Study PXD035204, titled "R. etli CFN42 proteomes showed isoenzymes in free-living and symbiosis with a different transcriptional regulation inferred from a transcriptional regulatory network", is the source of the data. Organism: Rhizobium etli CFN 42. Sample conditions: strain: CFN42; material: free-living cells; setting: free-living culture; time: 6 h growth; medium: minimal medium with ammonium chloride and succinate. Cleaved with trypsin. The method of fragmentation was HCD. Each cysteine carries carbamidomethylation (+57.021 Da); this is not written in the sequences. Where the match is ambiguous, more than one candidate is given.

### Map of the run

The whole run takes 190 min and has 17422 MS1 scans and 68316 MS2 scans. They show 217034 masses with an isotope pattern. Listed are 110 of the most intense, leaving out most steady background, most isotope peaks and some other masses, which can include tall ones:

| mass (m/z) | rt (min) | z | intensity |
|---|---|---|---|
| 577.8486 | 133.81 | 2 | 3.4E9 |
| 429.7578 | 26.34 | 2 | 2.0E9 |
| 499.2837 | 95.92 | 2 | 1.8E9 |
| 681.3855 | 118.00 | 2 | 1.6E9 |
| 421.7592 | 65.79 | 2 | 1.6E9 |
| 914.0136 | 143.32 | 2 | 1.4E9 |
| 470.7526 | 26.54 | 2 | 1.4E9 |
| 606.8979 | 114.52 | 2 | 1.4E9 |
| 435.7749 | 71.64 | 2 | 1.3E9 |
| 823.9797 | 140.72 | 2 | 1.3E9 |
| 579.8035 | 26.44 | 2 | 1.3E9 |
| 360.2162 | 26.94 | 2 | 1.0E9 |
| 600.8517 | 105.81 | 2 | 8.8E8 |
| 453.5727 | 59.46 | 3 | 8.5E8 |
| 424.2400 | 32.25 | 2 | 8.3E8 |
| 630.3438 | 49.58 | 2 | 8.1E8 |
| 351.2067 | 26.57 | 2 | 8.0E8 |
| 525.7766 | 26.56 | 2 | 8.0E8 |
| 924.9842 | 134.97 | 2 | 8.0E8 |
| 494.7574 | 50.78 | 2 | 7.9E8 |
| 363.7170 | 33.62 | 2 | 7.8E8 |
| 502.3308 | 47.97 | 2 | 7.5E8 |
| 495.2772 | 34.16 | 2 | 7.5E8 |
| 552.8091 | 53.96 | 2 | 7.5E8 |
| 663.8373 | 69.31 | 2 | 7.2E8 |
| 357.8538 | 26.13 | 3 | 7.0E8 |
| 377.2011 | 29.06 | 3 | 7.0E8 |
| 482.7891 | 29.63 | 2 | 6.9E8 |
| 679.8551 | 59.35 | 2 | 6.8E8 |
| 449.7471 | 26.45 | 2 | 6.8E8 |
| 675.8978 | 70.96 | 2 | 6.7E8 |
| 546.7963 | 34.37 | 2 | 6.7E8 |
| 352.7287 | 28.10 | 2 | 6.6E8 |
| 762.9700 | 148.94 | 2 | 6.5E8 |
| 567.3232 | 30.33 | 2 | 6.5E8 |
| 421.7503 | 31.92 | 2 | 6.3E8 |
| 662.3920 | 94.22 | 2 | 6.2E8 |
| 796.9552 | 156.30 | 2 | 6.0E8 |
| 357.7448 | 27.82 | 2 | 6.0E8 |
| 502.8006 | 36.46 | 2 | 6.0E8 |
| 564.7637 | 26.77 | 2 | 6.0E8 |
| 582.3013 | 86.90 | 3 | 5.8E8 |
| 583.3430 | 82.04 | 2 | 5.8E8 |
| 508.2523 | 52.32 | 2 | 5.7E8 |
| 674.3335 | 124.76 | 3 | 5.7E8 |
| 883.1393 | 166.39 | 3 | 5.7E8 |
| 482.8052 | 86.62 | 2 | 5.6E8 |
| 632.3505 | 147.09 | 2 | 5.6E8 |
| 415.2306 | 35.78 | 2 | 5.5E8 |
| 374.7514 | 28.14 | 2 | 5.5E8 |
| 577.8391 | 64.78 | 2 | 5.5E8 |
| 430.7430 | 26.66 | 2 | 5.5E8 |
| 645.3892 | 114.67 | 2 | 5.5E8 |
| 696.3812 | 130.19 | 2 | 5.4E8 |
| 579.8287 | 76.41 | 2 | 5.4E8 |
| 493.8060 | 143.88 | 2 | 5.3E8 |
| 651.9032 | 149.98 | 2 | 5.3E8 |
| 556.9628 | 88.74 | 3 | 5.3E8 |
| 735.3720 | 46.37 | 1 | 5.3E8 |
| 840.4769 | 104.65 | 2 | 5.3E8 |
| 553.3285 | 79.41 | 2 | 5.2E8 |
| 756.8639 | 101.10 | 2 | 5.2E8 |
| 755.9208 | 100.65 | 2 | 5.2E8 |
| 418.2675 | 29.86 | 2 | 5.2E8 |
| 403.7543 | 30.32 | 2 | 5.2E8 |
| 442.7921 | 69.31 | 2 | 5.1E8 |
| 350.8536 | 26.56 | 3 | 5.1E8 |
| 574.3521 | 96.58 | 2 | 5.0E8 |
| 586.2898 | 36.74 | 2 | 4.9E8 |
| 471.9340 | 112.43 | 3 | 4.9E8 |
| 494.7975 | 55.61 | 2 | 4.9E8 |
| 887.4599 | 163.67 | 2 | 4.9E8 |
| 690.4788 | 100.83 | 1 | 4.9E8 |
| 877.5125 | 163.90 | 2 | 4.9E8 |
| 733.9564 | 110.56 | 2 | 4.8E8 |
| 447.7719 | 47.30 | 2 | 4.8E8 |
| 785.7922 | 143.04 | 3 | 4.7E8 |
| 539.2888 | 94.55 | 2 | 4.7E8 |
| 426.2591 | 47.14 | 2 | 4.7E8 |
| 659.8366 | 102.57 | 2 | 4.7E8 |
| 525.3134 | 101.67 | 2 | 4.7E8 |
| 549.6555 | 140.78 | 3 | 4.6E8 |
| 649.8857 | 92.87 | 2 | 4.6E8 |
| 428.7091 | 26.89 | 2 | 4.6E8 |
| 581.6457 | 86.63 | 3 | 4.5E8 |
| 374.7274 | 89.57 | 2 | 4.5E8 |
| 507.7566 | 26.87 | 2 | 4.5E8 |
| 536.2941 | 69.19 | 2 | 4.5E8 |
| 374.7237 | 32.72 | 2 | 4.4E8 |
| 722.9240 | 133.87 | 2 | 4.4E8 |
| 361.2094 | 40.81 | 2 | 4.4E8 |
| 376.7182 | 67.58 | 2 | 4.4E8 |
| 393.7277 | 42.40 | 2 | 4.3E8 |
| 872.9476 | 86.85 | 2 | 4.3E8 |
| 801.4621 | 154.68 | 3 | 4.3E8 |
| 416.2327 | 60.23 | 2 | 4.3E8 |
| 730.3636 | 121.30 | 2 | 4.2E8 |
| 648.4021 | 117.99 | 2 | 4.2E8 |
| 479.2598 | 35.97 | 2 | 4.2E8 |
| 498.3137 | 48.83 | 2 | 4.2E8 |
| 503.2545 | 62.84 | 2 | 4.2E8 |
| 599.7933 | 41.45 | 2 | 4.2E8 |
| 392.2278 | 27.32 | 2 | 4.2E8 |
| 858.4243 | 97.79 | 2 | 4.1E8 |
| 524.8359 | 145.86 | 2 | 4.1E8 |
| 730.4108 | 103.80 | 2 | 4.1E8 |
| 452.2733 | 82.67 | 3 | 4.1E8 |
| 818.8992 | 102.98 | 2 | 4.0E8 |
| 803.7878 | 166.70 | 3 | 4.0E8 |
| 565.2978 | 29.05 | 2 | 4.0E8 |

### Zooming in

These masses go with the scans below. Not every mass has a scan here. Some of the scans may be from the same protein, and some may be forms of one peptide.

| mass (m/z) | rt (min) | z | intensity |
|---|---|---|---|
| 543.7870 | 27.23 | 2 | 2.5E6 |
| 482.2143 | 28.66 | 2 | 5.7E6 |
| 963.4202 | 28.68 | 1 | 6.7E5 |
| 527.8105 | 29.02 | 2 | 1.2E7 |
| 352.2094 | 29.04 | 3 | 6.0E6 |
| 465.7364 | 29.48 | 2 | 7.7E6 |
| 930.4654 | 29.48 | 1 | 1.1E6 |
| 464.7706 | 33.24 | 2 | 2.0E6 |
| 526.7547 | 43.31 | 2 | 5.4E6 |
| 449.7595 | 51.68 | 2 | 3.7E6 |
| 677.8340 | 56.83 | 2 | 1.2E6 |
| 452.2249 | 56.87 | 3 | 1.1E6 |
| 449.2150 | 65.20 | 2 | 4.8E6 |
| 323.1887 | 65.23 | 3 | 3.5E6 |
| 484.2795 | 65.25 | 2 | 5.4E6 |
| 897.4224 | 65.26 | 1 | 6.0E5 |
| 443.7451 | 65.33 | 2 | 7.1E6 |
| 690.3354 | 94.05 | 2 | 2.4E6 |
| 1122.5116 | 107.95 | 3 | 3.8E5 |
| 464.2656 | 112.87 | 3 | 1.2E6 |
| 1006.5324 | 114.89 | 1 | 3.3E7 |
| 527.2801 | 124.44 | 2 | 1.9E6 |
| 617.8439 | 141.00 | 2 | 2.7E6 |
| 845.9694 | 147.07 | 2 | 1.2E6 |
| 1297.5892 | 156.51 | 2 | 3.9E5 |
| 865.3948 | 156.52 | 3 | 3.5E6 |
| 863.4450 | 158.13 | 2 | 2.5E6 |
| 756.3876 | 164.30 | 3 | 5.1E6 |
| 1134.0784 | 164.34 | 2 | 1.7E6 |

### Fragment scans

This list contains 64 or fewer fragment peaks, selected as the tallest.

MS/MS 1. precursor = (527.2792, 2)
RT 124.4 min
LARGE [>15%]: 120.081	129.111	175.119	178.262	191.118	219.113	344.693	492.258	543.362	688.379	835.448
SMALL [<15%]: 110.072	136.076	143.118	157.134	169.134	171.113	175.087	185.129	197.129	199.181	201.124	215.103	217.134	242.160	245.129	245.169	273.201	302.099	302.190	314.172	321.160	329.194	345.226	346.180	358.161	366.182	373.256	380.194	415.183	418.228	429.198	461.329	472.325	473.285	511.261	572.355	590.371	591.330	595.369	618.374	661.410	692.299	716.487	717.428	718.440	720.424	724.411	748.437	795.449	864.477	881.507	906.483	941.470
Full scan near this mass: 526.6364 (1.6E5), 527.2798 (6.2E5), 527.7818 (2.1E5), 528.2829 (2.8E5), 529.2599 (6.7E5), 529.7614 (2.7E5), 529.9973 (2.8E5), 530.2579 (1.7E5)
Proposed peptide: FAFPVYGPR (very strong, 99%)
Labelled peaks:
120.081 imm. F
136.076 imm. Y
169.134 int(PV-CO)
175.119 y1
191.118 a2
197.129 int(PV)
217.134 int(FP-CO)
219.113 b2
245.129 int(FP)
329.194 y3
344.693 y6 2+
366.182 b3
418.228 y7 2+
492.258 y4
591.330 y5
688.379 y6
835.448 y7
906.483 y8

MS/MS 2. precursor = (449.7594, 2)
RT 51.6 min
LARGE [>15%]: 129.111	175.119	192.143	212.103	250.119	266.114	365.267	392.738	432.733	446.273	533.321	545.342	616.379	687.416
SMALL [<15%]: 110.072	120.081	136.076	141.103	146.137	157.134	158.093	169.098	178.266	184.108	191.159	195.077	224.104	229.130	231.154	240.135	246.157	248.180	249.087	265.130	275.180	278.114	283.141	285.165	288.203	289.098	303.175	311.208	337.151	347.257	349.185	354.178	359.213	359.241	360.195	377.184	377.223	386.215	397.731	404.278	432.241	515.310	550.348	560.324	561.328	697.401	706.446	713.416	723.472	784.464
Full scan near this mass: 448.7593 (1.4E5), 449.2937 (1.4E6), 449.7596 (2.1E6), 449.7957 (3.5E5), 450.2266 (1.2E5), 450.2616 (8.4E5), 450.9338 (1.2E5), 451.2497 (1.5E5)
Proposed peptide: NPAAVSLAR (very strong, 99%)
Labelled peaks:
141.103 int(PA-CO)
158.093 y1-NH3
169.098 int(PA)
175.119 y1
184.108 a2
195.077 b2-NH3
212.103 b2
229.130 y2-NH3
240.135 int(PAA)
246.157 y2
265.130 b3-H2O
266.114 b3-NH3
283.141 b3
337.151 b4-NH3
354.178 b4
359.241 y3
392.738 y8 2+
446.273 y4
545.342 y5
616.379 y6
687.416 y7
784.464 y8

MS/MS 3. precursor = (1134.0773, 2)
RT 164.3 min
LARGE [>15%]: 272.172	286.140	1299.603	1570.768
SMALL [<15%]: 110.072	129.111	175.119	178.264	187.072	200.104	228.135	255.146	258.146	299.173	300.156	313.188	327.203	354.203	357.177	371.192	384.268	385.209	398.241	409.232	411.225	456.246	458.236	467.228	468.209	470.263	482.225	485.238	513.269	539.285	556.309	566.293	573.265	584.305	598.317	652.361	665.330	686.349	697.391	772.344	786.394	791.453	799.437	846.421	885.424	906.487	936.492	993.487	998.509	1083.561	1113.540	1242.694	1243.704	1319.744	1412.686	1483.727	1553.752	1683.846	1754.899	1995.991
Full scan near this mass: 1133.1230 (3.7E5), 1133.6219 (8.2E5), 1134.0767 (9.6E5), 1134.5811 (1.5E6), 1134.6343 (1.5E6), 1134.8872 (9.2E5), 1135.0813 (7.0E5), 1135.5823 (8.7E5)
Proposed peptide: GEVVQALPNFEFHILDADPR (very strong, 99%)
Labelled peaks:
110.072 imm. H
175.119 y1
187.072 b2
200.104 int(QA)
228.135 int(VQ)
255.146 y2-NH3
258.146 a3
272.172 y2
286.140 b3
299.173 int(VQA)
300.156 int(LDA)
313.188 int(QAL)
327.203 int(VVQ)
385.209 b4
398.241 int(VVQA)
456.246 int(EVVQ)
458.236 y4
513.269 b5
556.309 a6
566.293 b6-H2O
573.265 y5
584.305 b6
686.349 y6
697.391 b7
772.344 int(PNFEFH)
799.437 y7
936.492 y8
1083.561 y9
1553.752 y13-NH3
1570.768 y13
1683.846 y14
1754.899 y15
1995.991 b18

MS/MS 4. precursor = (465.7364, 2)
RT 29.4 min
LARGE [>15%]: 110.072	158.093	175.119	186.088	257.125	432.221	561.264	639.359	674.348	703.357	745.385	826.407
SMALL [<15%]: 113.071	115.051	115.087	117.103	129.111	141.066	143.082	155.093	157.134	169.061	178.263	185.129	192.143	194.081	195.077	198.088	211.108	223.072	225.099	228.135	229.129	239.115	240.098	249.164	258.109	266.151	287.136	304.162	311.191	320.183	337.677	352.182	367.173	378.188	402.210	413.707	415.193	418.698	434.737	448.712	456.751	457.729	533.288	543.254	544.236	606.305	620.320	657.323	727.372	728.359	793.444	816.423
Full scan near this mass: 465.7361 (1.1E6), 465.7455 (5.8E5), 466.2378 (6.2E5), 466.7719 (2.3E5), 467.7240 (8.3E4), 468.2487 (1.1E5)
Proposed peptide: NAAIEQER (very strong, 99%)
Labelled peaks:
115.087 int(AA-CO)
143.082 int(AA)
157.134 int(AI-CO)
158.093 a2
169.061 b2-NH3
175.119 y1
185.129 int(AI)
186.088 b2
229.129 a3
239.115 b3-H2O
240.098 b3-NH3
257.125 b3
258.109 int(EQ)
287.136 y2-NH3
304.162 y2
337.677 y5 2+
415.193 y3-NH3
432.221 y3
543.254 y4-H2O
544.236 y4-NH3
561.264 y4
657.323 y5-NH3
674.348 y5
727.372 y6-H2O
728.359 y6-NH3
745.385 y6
816.423 y7

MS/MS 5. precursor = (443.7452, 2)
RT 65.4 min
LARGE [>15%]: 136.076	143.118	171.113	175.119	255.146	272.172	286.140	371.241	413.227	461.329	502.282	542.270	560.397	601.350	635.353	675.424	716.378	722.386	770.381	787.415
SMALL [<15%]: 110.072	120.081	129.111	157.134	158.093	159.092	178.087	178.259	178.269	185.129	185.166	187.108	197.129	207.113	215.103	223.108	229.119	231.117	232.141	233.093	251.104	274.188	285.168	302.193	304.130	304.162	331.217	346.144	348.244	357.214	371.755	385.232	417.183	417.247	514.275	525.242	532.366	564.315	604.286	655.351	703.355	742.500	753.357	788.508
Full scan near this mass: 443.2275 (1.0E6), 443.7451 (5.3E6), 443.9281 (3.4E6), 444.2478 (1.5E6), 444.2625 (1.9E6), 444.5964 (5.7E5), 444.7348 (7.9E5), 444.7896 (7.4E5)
Proposed peptide: VADVMVPR (very strong, 99%)
Labelled peaks:
143.118 a2
158.093 y1-NH3
171.113 b2
175.119 y1
187.108 int(DV-CO)
197.129 int(VP)
215.103 int(DV)
231.117 int(VM)
255.146 y2-NH3
272.172 y2
286.140 b3
346.144 int(DVM)
371.241 y3
417.183 int(ADVM)
502.282 y4
601.350 y5
716.378 y6
787.415 y7
Likely interfering peptide: YSAFIER (2+), giving b2 251.104, y2 304.162, y3 417.247, y4 564.315, y5 635.353, y6 722.386

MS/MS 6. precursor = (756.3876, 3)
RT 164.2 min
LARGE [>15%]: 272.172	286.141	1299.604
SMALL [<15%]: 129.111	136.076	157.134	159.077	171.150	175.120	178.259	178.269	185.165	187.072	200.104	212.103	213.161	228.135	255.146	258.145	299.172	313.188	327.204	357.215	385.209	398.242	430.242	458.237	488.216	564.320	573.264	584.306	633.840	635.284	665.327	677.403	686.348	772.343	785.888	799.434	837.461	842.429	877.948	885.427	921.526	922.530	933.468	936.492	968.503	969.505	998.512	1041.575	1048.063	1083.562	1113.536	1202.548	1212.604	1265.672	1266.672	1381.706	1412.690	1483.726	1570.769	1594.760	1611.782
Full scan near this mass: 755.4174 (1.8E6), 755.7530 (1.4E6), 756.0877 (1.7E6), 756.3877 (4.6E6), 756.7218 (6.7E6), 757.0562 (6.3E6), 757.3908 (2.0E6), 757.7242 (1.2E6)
Same neutral mass as scan 3, at another charge and at about the same time. Recurring here: scan 3's y2, y4, y5, y6, y7, y8, y9 and y13.
Proposed peptide: GEVVQALPNFEFHILDADPR (very strong, 99%)
Labelled peaks:
159.077 a2
175.120 y1
187.072 b2
200.104 int(QA)
212.103 int(PN)
228.135 int(VQ)
255.146 y2-NH3
258.145 a3
272.172 y2
286.141 b3
299.172 int(VQA)
313.188 int(QAL)
327.204 int(VVQ)
357.215 a4
385.209 b4
398.242 int(VVQA)
458.237 y4
488.216 int(PNFE)
573.264 y5
584.306 b6
635.284 int(PNFEF)
686.348 y6
772.343 int(PNFEFH)
785.888 y13 2+
799.434 y7
842.429 y14 2+
877.948 y15 2+
933.468 y16-NH3 2+
936.492 y8
1083.562 y9
1212.604 y10
1570.769 y13

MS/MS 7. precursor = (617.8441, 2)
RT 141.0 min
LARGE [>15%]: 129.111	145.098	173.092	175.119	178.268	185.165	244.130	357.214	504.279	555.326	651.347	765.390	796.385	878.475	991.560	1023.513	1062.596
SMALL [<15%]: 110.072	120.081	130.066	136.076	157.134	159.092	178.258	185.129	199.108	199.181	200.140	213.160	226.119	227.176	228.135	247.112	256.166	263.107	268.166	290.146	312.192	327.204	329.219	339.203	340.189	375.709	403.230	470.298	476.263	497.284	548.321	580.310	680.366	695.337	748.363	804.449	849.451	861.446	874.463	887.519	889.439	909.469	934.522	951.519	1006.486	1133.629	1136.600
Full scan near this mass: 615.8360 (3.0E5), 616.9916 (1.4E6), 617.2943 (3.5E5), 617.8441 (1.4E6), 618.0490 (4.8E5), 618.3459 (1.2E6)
Proposed peptide: TAALLNFTLDR (very strong, 99%)
Labelled peaks:
120.081 imm. F
145.098 a2
157.134 int(AL-CO)
173.092 b2
175.119 y1
185.129 int(AL)
199.181 int(LL-CO)
200.140 int(LN-CO)
226.119 b3-H2O
227.176 int(LL)
228.135 int(LN)
244.130 b3
256.166 int(AAL)
290.146 y2
329.219 a4
339.203 b4-H2O
357.214 b4
403.230 y3
470.298 b5
504.279 y4
651.347 y5
748.363 y6-NH3
765.390 y6
861.446 y7-NH3
878.475 y7
991.560 y8
1062.596 y9
1133.629 y10
Likely interfering peptide: VLNLTDYLER (2+), giving b2 213.160, b3 327.204, y4 580.310, y5 695.337, y6 796.385, y7 909.469, y8 1023.513, y9 1136.600

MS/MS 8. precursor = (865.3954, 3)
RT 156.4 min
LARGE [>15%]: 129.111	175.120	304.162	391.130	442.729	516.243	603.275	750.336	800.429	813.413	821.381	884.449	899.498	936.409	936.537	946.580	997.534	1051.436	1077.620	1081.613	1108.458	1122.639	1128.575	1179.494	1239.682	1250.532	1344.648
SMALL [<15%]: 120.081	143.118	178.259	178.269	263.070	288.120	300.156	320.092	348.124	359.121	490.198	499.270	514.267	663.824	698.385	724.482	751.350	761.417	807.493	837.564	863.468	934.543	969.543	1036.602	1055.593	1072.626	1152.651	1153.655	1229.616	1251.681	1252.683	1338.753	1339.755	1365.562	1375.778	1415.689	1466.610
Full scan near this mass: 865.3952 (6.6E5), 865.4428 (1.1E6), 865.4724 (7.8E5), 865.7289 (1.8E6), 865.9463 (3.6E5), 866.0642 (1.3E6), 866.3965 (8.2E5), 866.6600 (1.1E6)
Proposed peptide: LREDLADALMTDAAGDDAFSPDER (very strong, 99%)
Labelled peaks:
120.081 imm. F
175.120 y1
288.120 int(TDA)
300.156 int(DLA)
304.162 y2
348.124 int(MTD)
359.121 int(AGDD)
442.729 b8 2+
499.270 b9 2+
514.267 b4
516.243 y4
603.275 y5
663.824 b12-H2O 2+
698.385 b6
813.413 b7
821.381 y7
884.449 b8
936.409 y8
969.543 a9
997.534 b9
1051.436 y9
1108.458 y10
1128.575 b10
1179.494 y11
1229.616 b11
1250.532 y12
1344.648 b12
1365.562 y13
1415.689 b13
1466.610 y14

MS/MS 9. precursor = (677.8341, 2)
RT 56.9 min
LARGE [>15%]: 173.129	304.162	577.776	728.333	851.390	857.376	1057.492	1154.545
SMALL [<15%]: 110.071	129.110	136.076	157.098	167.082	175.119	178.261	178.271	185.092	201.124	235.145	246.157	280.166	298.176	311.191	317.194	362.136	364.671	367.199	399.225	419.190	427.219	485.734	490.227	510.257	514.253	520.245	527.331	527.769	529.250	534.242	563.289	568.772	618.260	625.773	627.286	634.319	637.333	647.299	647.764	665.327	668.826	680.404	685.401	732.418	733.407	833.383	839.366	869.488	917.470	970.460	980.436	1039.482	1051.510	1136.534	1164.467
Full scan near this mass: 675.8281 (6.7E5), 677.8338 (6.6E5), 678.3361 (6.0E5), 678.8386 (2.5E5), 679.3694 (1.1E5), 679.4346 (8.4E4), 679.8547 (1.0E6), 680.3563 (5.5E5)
Proposed peptide: SLPSIETHADER (very strong, 99%)
Labelled peaks:
110.071 imm. H
157.098 int(PS-CO)
167.082 int(PS-H2O)
173.129 a2
175.119 y1
185.092 int(PS)
201.124 b2
280.166 b3-H2O
298.176 b3
304.162 y2
364.671 y6 2+
367.199 b4-H2O
419.190 y3
427.219 int(PSIE)
485.734 y8 2+
490.227 y4
520.245 y9-H2O 2+
529.250 y9 2+
568.772 y10-H2O 2+
577.776 y10 2+
627.286 y5
634.319 y11 2+
665.327 int(PSIETH)
668.826 p-H2O 2+
728.333 y6
839.366 y7-H2O
857.376 y7
970.460 y8
1039.482 y9-H2O
1051.510 b10
1057.492 y9
1136.534 y10-H2O
1154.545 y10

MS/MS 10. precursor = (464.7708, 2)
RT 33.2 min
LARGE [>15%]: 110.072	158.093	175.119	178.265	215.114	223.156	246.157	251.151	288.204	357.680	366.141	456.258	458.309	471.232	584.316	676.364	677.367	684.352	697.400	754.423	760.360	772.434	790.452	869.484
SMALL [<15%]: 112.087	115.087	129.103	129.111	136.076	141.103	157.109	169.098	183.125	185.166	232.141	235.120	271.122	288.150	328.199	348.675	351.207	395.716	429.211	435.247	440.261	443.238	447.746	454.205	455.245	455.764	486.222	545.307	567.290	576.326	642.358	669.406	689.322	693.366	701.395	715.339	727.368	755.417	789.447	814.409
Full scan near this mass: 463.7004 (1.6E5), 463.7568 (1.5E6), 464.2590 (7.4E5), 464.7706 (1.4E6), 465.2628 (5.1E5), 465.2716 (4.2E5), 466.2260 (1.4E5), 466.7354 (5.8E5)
Proposed peptide: RANEIIGR (very strong, 99%)
Labelled peaks:
112.087 imm. R-NH3
157.109 y1-H2O
158.093 y1-NH3
175.119 y1
215.114 y2-NH3
232.141 y2
328.199 y3-NH3
443.238 a4
454.205 b4-NH3
455.764 p-H2O 2+
456.258 p-NH3 2+
458.309 y4
471.232 b4
567.290 b5-NH3
584.316 b5
669.406 a6
697.400 b6
701.395 y6
754.423 b7
772.434 y7

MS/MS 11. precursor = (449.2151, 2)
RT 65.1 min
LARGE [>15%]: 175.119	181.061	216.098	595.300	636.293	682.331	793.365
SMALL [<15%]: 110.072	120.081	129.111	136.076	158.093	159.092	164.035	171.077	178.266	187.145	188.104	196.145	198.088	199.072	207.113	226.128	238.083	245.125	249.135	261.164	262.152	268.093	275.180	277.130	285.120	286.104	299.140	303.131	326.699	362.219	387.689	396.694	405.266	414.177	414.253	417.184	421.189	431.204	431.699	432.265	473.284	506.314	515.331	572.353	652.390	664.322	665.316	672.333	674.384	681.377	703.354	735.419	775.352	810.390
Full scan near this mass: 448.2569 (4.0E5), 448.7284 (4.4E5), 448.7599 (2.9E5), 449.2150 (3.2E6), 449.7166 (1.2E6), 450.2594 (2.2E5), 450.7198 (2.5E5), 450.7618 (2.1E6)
Proposed peptide: SQSFWSR (very strong, 98%)
Labelled peaks:
120.081 imm. F
158.093 y1-NH3
159.092 imm. W
175.119 y1
188.104 a2
198.088 b2-H2O
199.072 b2-NH3
216.098 b2
245.125 y2-NH3
262.152 y2
285.120 b3-H2O
286.104 b3-NH3
303.131 b3
396.694 y6-H2O 2+
421.189 int(SFW)
431.204 y3-NH3
595.300 y4
664.322 y5-H2O
682.331 y5
793.365 y6-NH3
810.390 y6

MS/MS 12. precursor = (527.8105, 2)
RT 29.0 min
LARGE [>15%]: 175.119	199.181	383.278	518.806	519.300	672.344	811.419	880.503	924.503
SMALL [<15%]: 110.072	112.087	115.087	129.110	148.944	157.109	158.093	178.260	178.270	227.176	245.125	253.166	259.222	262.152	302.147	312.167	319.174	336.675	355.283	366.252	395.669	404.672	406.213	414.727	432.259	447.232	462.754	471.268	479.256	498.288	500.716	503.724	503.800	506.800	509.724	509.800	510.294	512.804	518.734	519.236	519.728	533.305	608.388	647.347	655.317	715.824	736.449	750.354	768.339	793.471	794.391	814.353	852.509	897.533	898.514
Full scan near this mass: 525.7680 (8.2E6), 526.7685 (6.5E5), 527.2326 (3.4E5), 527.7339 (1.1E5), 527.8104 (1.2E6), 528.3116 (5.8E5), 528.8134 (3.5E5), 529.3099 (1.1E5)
Proposed peptide: ILRPQQGSR (very strong, 99%)
Labelled peaks:
112.087 imm. R-NH3
157.109 y1-H2O
158.093 y1-NH3
175.119 y1
199.181 a2
227.176 b2
245.125 y2-NH3
262.152 y2
302.147 y3-NH3
319.174 y3
336.675 y6 2+
355.283 a3
366.252 b3-NH3
383.278 b3
406.213 y7-NH3 2+
414.727 y7 2+
447.232 y4
462.754 y8-NH3 2+
471.268 y8 2+
518.806 p-H2O 2+
519.300 p-NH3 2+
608.388 b5
655.317 y6-NH3
672.344 y6
736.449 b6
793.471 b7
811.419 y7-NH3
852.509 a8
880.503 b8
924.503 y8-NH3

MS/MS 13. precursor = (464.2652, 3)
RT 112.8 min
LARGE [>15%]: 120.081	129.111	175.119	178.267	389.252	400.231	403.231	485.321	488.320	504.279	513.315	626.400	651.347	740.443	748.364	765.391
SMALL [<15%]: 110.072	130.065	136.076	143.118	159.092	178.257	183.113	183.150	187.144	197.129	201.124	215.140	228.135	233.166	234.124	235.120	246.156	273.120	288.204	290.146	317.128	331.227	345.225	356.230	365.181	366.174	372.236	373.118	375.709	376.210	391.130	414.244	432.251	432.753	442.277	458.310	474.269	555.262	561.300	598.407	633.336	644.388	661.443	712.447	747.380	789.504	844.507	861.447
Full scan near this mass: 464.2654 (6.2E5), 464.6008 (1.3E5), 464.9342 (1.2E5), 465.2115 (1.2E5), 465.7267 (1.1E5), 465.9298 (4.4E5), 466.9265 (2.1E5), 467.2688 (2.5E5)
Relative to scan 7, the neutral mass is about 156.10 Da heavier. The peaks in common include that scan's y1, y2, y3, y4, y5 and y6. Moved by the same mass: that scan's b3 to 400.231 (b4 here), b4 to 513.315 (b5 here), b5 to 626.400 (b6 here).
Proposed peptide: RTAALLNFTLDR (very strong, 99%)
Labelled peaks:
120.081 imm. F
175.119 y1
187.144 int(TL-CO)
197.129 int(TL-H2O)
215.140 int(TL)
228.135 int(LN)
273.120 y2-NH3
290.146 y2
372.236 a4
400.231 b4
403.231 y3
485.321 a5
504.279 y4
513.315 b5
598.407 a6
626.400 b6
633.336 y5-H2O
651.347 y5
712.447 a7
740.443 b7
747.380 y6-H2O
748.364 y6-NH3
765.391 y6
861.447 y7-NH3

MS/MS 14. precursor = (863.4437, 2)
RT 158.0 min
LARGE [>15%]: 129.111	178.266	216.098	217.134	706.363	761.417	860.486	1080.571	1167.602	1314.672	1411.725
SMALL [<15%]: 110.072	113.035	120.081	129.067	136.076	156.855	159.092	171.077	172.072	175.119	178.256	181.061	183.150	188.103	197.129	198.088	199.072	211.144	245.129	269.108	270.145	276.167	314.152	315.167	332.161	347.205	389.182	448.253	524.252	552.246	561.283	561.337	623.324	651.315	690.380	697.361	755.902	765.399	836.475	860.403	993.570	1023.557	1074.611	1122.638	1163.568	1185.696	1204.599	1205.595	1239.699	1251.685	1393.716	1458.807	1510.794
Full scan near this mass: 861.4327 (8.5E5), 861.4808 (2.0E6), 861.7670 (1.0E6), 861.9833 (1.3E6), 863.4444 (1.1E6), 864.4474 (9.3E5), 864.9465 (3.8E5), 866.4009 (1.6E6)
Proposed peptide: TNVPFSGYVAELTATR (very strong, 99%)
Labelled peaks:
120.081 imm. F
136.076 imm. Y
175.119 y1
188.103 a2
197.129 int(VP)
198.088 b2-H2O
199.072 b2-NH3
216.098 b2
217.134 int(PF-CO)
245.129 int(PF)
276.167 y2
314.152 int(PFS-H2O)
315.167 b3
332.161 int(PFS)
347.205 y3
389.182 int(PFSG)
448.253 y4
552.246 int(PFSGY)
561.337 y5
651.315 int(PFSGYV)
690.380 y6
697.361 y13-H2O 2+
706.363 y13 2+
755.902 y14 2+
761.417 y7
860.486 y8
1023.557 y9
1080.571 y10
1167.602 y11
1314.672 y12
1393.716 y13-H2O
1411.725 y13
1510.794 y14

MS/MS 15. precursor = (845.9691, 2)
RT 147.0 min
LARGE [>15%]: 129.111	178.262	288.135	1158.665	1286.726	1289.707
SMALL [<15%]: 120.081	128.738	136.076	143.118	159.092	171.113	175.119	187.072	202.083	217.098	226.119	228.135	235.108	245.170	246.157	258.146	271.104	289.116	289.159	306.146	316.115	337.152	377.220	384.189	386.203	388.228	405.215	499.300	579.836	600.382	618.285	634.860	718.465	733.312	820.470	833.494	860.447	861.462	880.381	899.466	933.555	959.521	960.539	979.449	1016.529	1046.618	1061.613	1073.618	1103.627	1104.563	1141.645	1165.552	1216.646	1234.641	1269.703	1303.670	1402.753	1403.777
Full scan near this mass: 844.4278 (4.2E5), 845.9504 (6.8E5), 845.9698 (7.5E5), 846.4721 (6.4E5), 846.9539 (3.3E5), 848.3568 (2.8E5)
Proposed peptide: FSAVQPQLGYLQAIR (very strong, 99%)
Labelled peaks:
120.081 imm. F
136.076 imm. Y
143.118 int(AV-CO)
171.113 int(AV)
175.119 y1
217.098 b2-H2O
226.119 int(QP)
228.135 int(VQ)
235.108 b2
258.146 int(SAV)
288.135 b3-H2O
306.146 b3
377.220 a4
386.203 int(SAVQ)
405.215 b4
579.836 y10 2+
600.382 y5
820.470 y7
933.555 y8
1061.613 y9
1141.645 y10-NH3
1158.665 y10
1269.703 y11-NH3
1286.726 y11

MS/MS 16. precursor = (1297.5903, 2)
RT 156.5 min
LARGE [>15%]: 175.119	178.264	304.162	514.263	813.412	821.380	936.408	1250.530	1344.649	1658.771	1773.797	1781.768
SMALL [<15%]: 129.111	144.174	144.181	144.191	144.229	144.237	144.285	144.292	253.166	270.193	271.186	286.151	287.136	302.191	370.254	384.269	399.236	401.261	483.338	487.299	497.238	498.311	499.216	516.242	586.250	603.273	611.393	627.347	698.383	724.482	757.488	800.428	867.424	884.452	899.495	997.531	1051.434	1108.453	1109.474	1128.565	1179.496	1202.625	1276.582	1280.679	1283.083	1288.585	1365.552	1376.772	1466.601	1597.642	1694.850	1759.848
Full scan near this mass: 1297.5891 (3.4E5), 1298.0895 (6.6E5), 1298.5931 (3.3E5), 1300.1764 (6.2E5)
Same neutral mass as scan 8, at another charge and at about the same time. Recurring here: that scan's y7, y8, y9, y10, y11, y12, y13 and y14.
Proposed peptide: LREDLADALMTDAAGDDAFSPDER (very strong, 99%)
Labelled peaks:
175.119 y1
253.166 b2-NH3
270.193 b2
286.151 y2-H2O
287.136 y2-NH3
304.162 y2
399.236 b3
497.238 b4-NH3
499.216 y4-NH3
514.263 b4
516.242 y4
586.250 y5-NH3
603.273 y5
627.347 b5
698.383 b6
813.412 b7
821.380 y7
867.424 b8-NH3
884.452 b8
936.408 y8
997.531 b9
1051.434 y9
1108.453 y10
1128.565 b10
1179.496 y11
1250.530 y12
1288.585 p-H2O 2+
1344.649 b12
1365.552 y13
1466.601 y14
1597.642 y15
1658.771 b16
1773.797 b17
1781.768 y17

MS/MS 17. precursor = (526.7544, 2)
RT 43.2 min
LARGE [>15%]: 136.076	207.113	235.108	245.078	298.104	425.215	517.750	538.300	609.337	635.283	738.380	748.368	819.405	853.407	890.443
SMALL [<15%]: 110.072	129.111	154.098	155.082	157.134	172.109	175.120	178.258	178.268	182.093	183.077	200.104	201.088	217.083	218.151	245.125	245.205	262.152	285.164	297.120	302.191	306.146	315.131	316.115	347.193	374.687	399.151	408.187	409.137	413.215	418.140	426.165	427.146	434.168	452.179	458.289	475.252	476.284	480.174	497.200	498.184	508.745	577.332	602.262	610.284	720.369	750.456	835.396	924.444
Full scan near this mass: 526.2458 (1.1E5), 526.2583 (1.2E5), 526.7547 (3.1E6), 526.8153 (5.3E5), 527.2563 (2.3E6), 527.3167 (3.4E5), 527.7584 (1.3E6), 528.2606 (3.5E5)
Proposed peptide: QADEAIYSR (very strong, 99%)
Labelled peaks:
136.076 imm. Y
172.109 a2
175.120 y1
182.093 b2-H2O
183.077 b2-NH3
200.104 b2
201.088 int(EA)
217.083 int(DE-CO)
245.078 int(DE)
245.125 y2-NH3
262.152 y2
297.120 b3-H2O
298.104 b3-NH3
315.131 b3
316.115 int(ADE)
408.187 y3-NH3
425.215 y3
426.165 b4-H2O
427.146 b4-NH3
497.200 b5-H2O
498.184 b5-NH3
517.750 p-H2O 2+
538.300 y4
609.337 y5
610.284 b6-H2O
720.369 y6-H2O
738.380 y6
835.396 y7-H2O
853.407 y7
924.444 y8
Likely interfering peptide: YAALCQEAK (2+), giving y2 218.151, b2 235.108, b3 306.146, y3 347.193, y4 475.252, y5 635.283, y6 748.368, y7 819.405, y8 890.443

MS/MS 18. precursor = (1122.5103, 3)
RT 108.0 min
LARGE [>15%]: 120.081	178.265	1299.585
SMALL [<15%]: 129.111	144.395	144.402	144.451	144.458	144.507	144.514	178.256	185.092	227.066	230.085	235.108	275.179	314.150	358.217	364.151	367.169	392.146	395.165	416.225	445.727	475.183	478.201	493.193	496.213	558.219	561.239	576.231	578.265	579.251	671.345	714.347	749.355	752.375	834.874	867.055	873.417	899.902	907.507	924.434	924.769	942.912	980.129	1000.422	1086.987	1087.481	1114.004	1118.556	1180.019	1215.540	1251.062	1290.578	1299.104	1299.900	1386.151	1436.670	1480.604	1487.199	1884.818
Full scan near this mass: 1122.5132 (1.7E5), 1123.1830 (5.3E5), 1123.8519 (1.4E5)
Proposed peptide: MSDFTTKPAADAKDSESSSSSDEVGSSSRPSGR as its M+2 isotope (weak, 60%)
Labelled peaks:
120.081 imm. F
416.225 y4
445.727 y9 2+
834.874 y17 2+
873.417 y9-NH3
942.912 y19 2+
1000.422 y20 2+
1118.556 y11
1884.818 y19

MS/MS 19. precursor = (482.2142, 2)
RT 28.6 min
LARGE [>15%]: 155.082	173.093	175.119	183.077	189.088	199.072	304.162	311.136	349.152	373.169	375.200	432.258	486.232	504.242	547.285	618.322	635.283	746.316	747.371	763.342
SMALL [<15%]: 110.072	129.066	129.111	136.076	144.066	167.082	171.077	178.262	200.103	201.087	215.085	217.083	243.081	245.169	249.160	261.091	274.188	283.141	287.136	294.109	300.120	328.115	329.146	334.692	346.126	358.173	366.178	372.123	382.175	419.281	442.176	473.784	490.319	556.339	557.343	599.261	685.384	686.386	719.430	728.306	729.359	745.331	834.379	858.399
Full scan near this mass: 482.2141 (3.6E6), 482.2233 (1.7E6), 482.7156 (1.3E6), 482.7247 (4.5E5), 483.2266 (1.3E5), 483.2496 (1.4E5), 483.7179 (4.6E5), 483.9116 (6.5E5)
Proposed peptide: EAQMEAER (very strong, 99%)
Labelled peaks:
173.093 a2
175.119 y1
183.077 b2-H2O
200.103 int(AQ)
201.087 b2
243.081 int(ME-H2O)
261.091 int(ME)
287.136 y2-NH3
304.162 y2
311.136 b3-H2O
329.146 b3
358.173 y3-NH3
373.169 y6-H2O 2+
375.200 y3
382.175 y6 2+
442.176 b4-H2O
486.232 y4-H2O
504.242 y4
635.283 y5
745.331 y6-H2O
746.316 y6-NH3
763.342 y6
834.379 y7
Likely interfering peptide: DTEADGTVR (2+), giving b2 217.083, y2 274.188, b3 346.126, y4 432.258, y5 547.285, y6 618.322

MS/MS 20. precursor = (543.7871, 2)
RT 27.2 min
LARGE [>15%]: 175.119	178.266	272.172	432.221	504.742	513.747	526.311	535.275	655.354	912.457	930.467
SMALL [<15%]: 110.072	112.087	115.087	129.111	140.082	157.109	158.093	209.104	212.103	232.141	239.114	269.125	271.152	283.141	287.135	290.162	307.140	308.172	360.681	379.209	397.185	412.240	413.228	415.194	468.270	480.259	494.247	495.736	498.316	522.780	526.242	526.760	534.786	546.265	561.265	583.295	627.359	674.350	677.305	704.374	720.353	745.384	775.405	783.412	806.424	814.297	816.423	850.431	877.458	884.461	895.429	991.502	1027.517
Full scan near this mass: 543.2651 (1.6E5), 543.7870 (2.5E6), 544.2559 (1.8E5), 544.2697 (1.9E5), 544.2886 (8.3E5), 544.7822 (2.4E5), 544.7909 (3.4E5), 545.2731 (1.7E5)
Relative to scan 4, this peptide measures about 156.10 Da heavier. The peaks in common include scan 4's y1, y3, y4, y5, y6 and y7. Shifted by that mass: that scan's b3 to 413.228 (b4 here).
Proposed peptide: RNAAIEQER (very strong, 99%)
Labelled peaks:
112.087 imm. R-NH3
157.109 y1-H2O
158.093 y1-NH3
175.119 y1
271.152 b2
287.135 y2-NH3
413.228 b4
415.194 y3-NH3
432.221 y3
498.316 a5
526.311 b5
534.786 p-H2O 2+
535.275 p-NH3 2+
561.265 y4
627.359 a6
655.354 b6
674.350 y5
745.384 y6
783.412 b7
816.423 y7
884.461 a8
895.429 b8-NH3
912.457 b8
930.467 y8

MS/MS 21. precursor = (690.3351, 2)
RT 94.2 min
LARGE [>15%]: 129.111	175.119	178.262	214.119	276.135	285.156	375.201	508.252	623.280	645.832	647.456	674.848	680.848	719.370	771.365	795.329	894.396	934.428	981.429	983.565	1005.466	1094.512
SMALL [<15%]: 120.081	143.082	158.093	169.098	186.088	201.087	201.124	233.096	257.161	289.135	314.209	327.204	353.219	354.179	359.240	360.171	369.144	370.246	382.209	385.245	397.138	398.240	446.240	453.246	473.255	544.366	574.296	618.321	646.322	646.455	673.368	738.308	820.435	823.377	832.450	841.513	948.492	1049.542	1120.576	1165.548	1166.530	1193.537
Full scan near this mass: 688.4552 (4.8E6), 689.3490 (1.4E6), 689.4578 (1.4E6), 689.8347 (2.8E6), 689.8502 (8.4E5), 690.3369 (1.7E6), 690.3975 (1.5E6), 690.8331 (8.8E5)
Proposed peptide: GAFVAYPSPDEAR (strong, 95%)
Labelled peaks:
120.081 imm. F
158.093 y1-NH3
175.119 y1
276.135 b3
375.201 b4
446.240 b5
771.365 y7
934.428 y8
1005.466 b10
Likely interfering peptide: AAAAISVGDDGFER (2+), giving b2 143.082, b3 214.119, b4 285.156, b5 398.240, y4 508.252, y5 623.280, y6 738.308, y7 795.329, y8 894.396, y9 981.429, y10 1094.512, y11 1165.548

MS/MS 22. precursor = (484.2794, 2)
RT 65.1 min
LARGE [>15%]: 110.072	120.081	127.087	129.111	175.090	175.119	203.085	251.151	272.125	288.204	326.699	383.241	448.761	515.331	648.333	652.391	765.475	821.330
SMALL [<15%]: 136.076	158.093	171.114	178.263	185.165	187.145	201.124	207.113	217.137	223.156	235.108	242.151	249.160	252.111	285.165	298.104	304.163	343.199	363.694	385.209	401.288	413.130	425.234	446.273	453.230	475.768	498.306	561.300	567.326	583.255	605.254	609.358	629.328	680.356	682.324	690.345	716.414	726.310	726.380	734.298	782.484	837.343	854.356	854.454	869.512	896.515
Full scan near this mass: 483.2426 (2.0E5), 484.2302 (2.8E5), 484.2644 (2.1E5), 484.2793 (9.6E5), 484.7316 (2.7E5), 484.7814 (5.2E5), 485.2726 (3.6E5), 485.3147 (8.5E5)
Proposed peptide: AMLHNILR (very strong, 99%)
Labelled peaks:
110.072 imm. H
158.093 y1-NH3
175.090 a2
175.119 y1
203.085 b2
223.156 int(LH-CO)
251.151 int(LH)
252.111 int(HN)
288.204 y2
326.699 y5 2+
383.241 y6 2+
401.288 y3
425.234 a4
448.761 y7 2+
453.230 b4
475.768 p-NH3 2+
498.306 y4-NH3
515.331 y4
652.391 y5
680.356 b6
765.475 y6
896.515 y7

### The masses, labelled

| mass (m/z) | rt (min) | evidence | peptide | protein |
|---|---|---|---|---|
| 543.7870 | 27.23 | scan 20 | RNAAIEQER | Hypothetical conserved protein (Q2JZR6) |
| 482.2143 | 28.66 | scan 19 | EAQMEAER | Hypothetical conserved protein (Q2JZR6) |
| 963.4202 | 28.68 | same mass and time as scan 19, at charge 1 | EAQMEAER | Hypothetical conserved protein (Q2JZR6) |
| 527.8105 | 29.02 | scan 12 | ILRPQQGSR | Hemolysin protein (Q2KD91) |
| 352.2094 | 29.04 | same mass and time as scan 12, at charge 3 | ILRPQQGSR | Hemolysin protein (Q2KD91) |
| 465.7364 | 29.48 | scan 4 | NAAIEQER | Hypothetical conserved protein (Q2JZR6) |
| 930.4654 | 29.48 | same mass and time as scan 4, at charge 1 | NAAIEQER | Hypothetical conserved protein (Q2JZR6) |
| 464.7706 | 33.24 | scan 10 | RANEIIGR | Transcriptional regulator protein, LacI family (Q2K5Y8) |
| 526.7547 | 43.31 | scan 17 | QADEAIYSR | Hypothetical conserved protein (Q2JZR6) |
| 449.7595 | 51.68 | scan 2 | NPAAVSLAR | Transcriptional regulator protein, LacI family (Q2K5Y8) |
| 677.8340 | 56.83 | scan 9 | SLPSIETHADER | Transcriptional regulator protein, LacI family (Q2K5Y8) |
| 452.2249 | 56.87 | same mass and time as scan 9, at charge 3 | SLPSIETHADER | Transcriptional regulator protein, LacI family (Q2K5Y8) |
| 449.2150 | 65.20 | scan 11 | SQSFWSR | Hemolysin protein (Q2KD91) |
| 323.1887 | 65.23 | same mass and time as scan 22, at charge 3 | AMLHNILR | Hemolysin protein (Q2KD91) |
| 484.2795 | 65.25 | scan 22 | AMLHNILR | Hemolysin protein (Q2KD91) |
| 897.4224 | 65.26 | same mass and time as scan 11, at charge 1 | SQSFWSR | Hemolysin protein (Q2KD91) |
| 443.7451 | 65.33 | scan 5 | VADVMVPR | Hemolysin protein (Q2KD91) |
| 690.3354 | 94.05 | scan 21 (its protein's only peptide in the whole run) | GAFVAYPSPDEAR | Probable transcriptional regulator protein, GntR family (Q2K658) (rests on one peptide) |
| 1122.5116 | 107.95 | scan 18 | MSDFTTKPAADAKDSESSSSSDEVGSSSRPSGR as its M+2 isotope (uncertain) | Hemolysin protein (Q2KD91), if the peptide is right |
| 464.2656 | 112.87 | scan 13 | RTAALLNFTLDR | Hypothetical conserved protein (Q2JZR6) |
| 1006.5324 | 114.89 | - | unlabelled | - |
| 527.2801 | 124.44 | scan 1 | FAFPVYGPR | ilvB |
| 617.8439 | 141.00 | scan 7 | TAALLNFTLDR | Hypothetical conserved protein (Q2JZR6) |
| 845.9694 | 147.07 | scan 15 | FSAVQPQLGYLQAIR | ilvB |
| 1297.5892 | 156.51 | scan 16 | LREDLADALMTDAAGDDAFSPDER | Hemolysin protein (Q2KD91) |
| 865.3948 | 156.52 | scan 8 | LREDLADALMTDAAGDDAFSPDER | Hemolysin protein (Q2KD91) |
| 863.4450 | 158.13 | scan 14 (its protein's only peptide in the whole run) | TNVPFSGYVAELTATR | Hypothetical conserved membrane protein (Q2KAL1) (rests on one peptide) |
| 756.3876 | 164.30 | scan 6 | GEVVQALPNFEFHILDADPR | Hemolysin protein (Q2KD91) |
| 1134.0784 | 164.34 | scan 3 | GEVVQALPNFEFHILDADPR | Hemolysin protein (Q2KD91) |

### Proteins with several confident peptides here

- Scans 1 and 15: 2 peptides of Acetolactate synthase, large subunit protein (Thiamine pyrophosphate-dependent enzyme) (ilvB, Q2JZ22). These scans cover residues 348-362 and 384-392 of its 541 residues.
- Scans 2, 9 and 10: 3 peptides of Transcriptional regulator protein, LacI family (RHE_CH02981, Q2K5Y8). These scans cover residues 49-57 and 222-241 of its 340 residues.
- Scans 3, 5, 6, 8, 11, 12, 16 and 22: 6 peptides of Hemolysin protein (RHE_CH00373, Q2KD91). These scans cover residues 34-40, 44-84, 90-97 and 321-340 of its 381 residues. Scan 18 may belong here too.
- Scans 4, 7, 13, 17, 19 and 20: 6 peptides of Hypothetical conserved protein (RHE_PF00026, Q2JZR6). These scans cover residues 80-91, 184-201 and 223-230 of its 344 residues.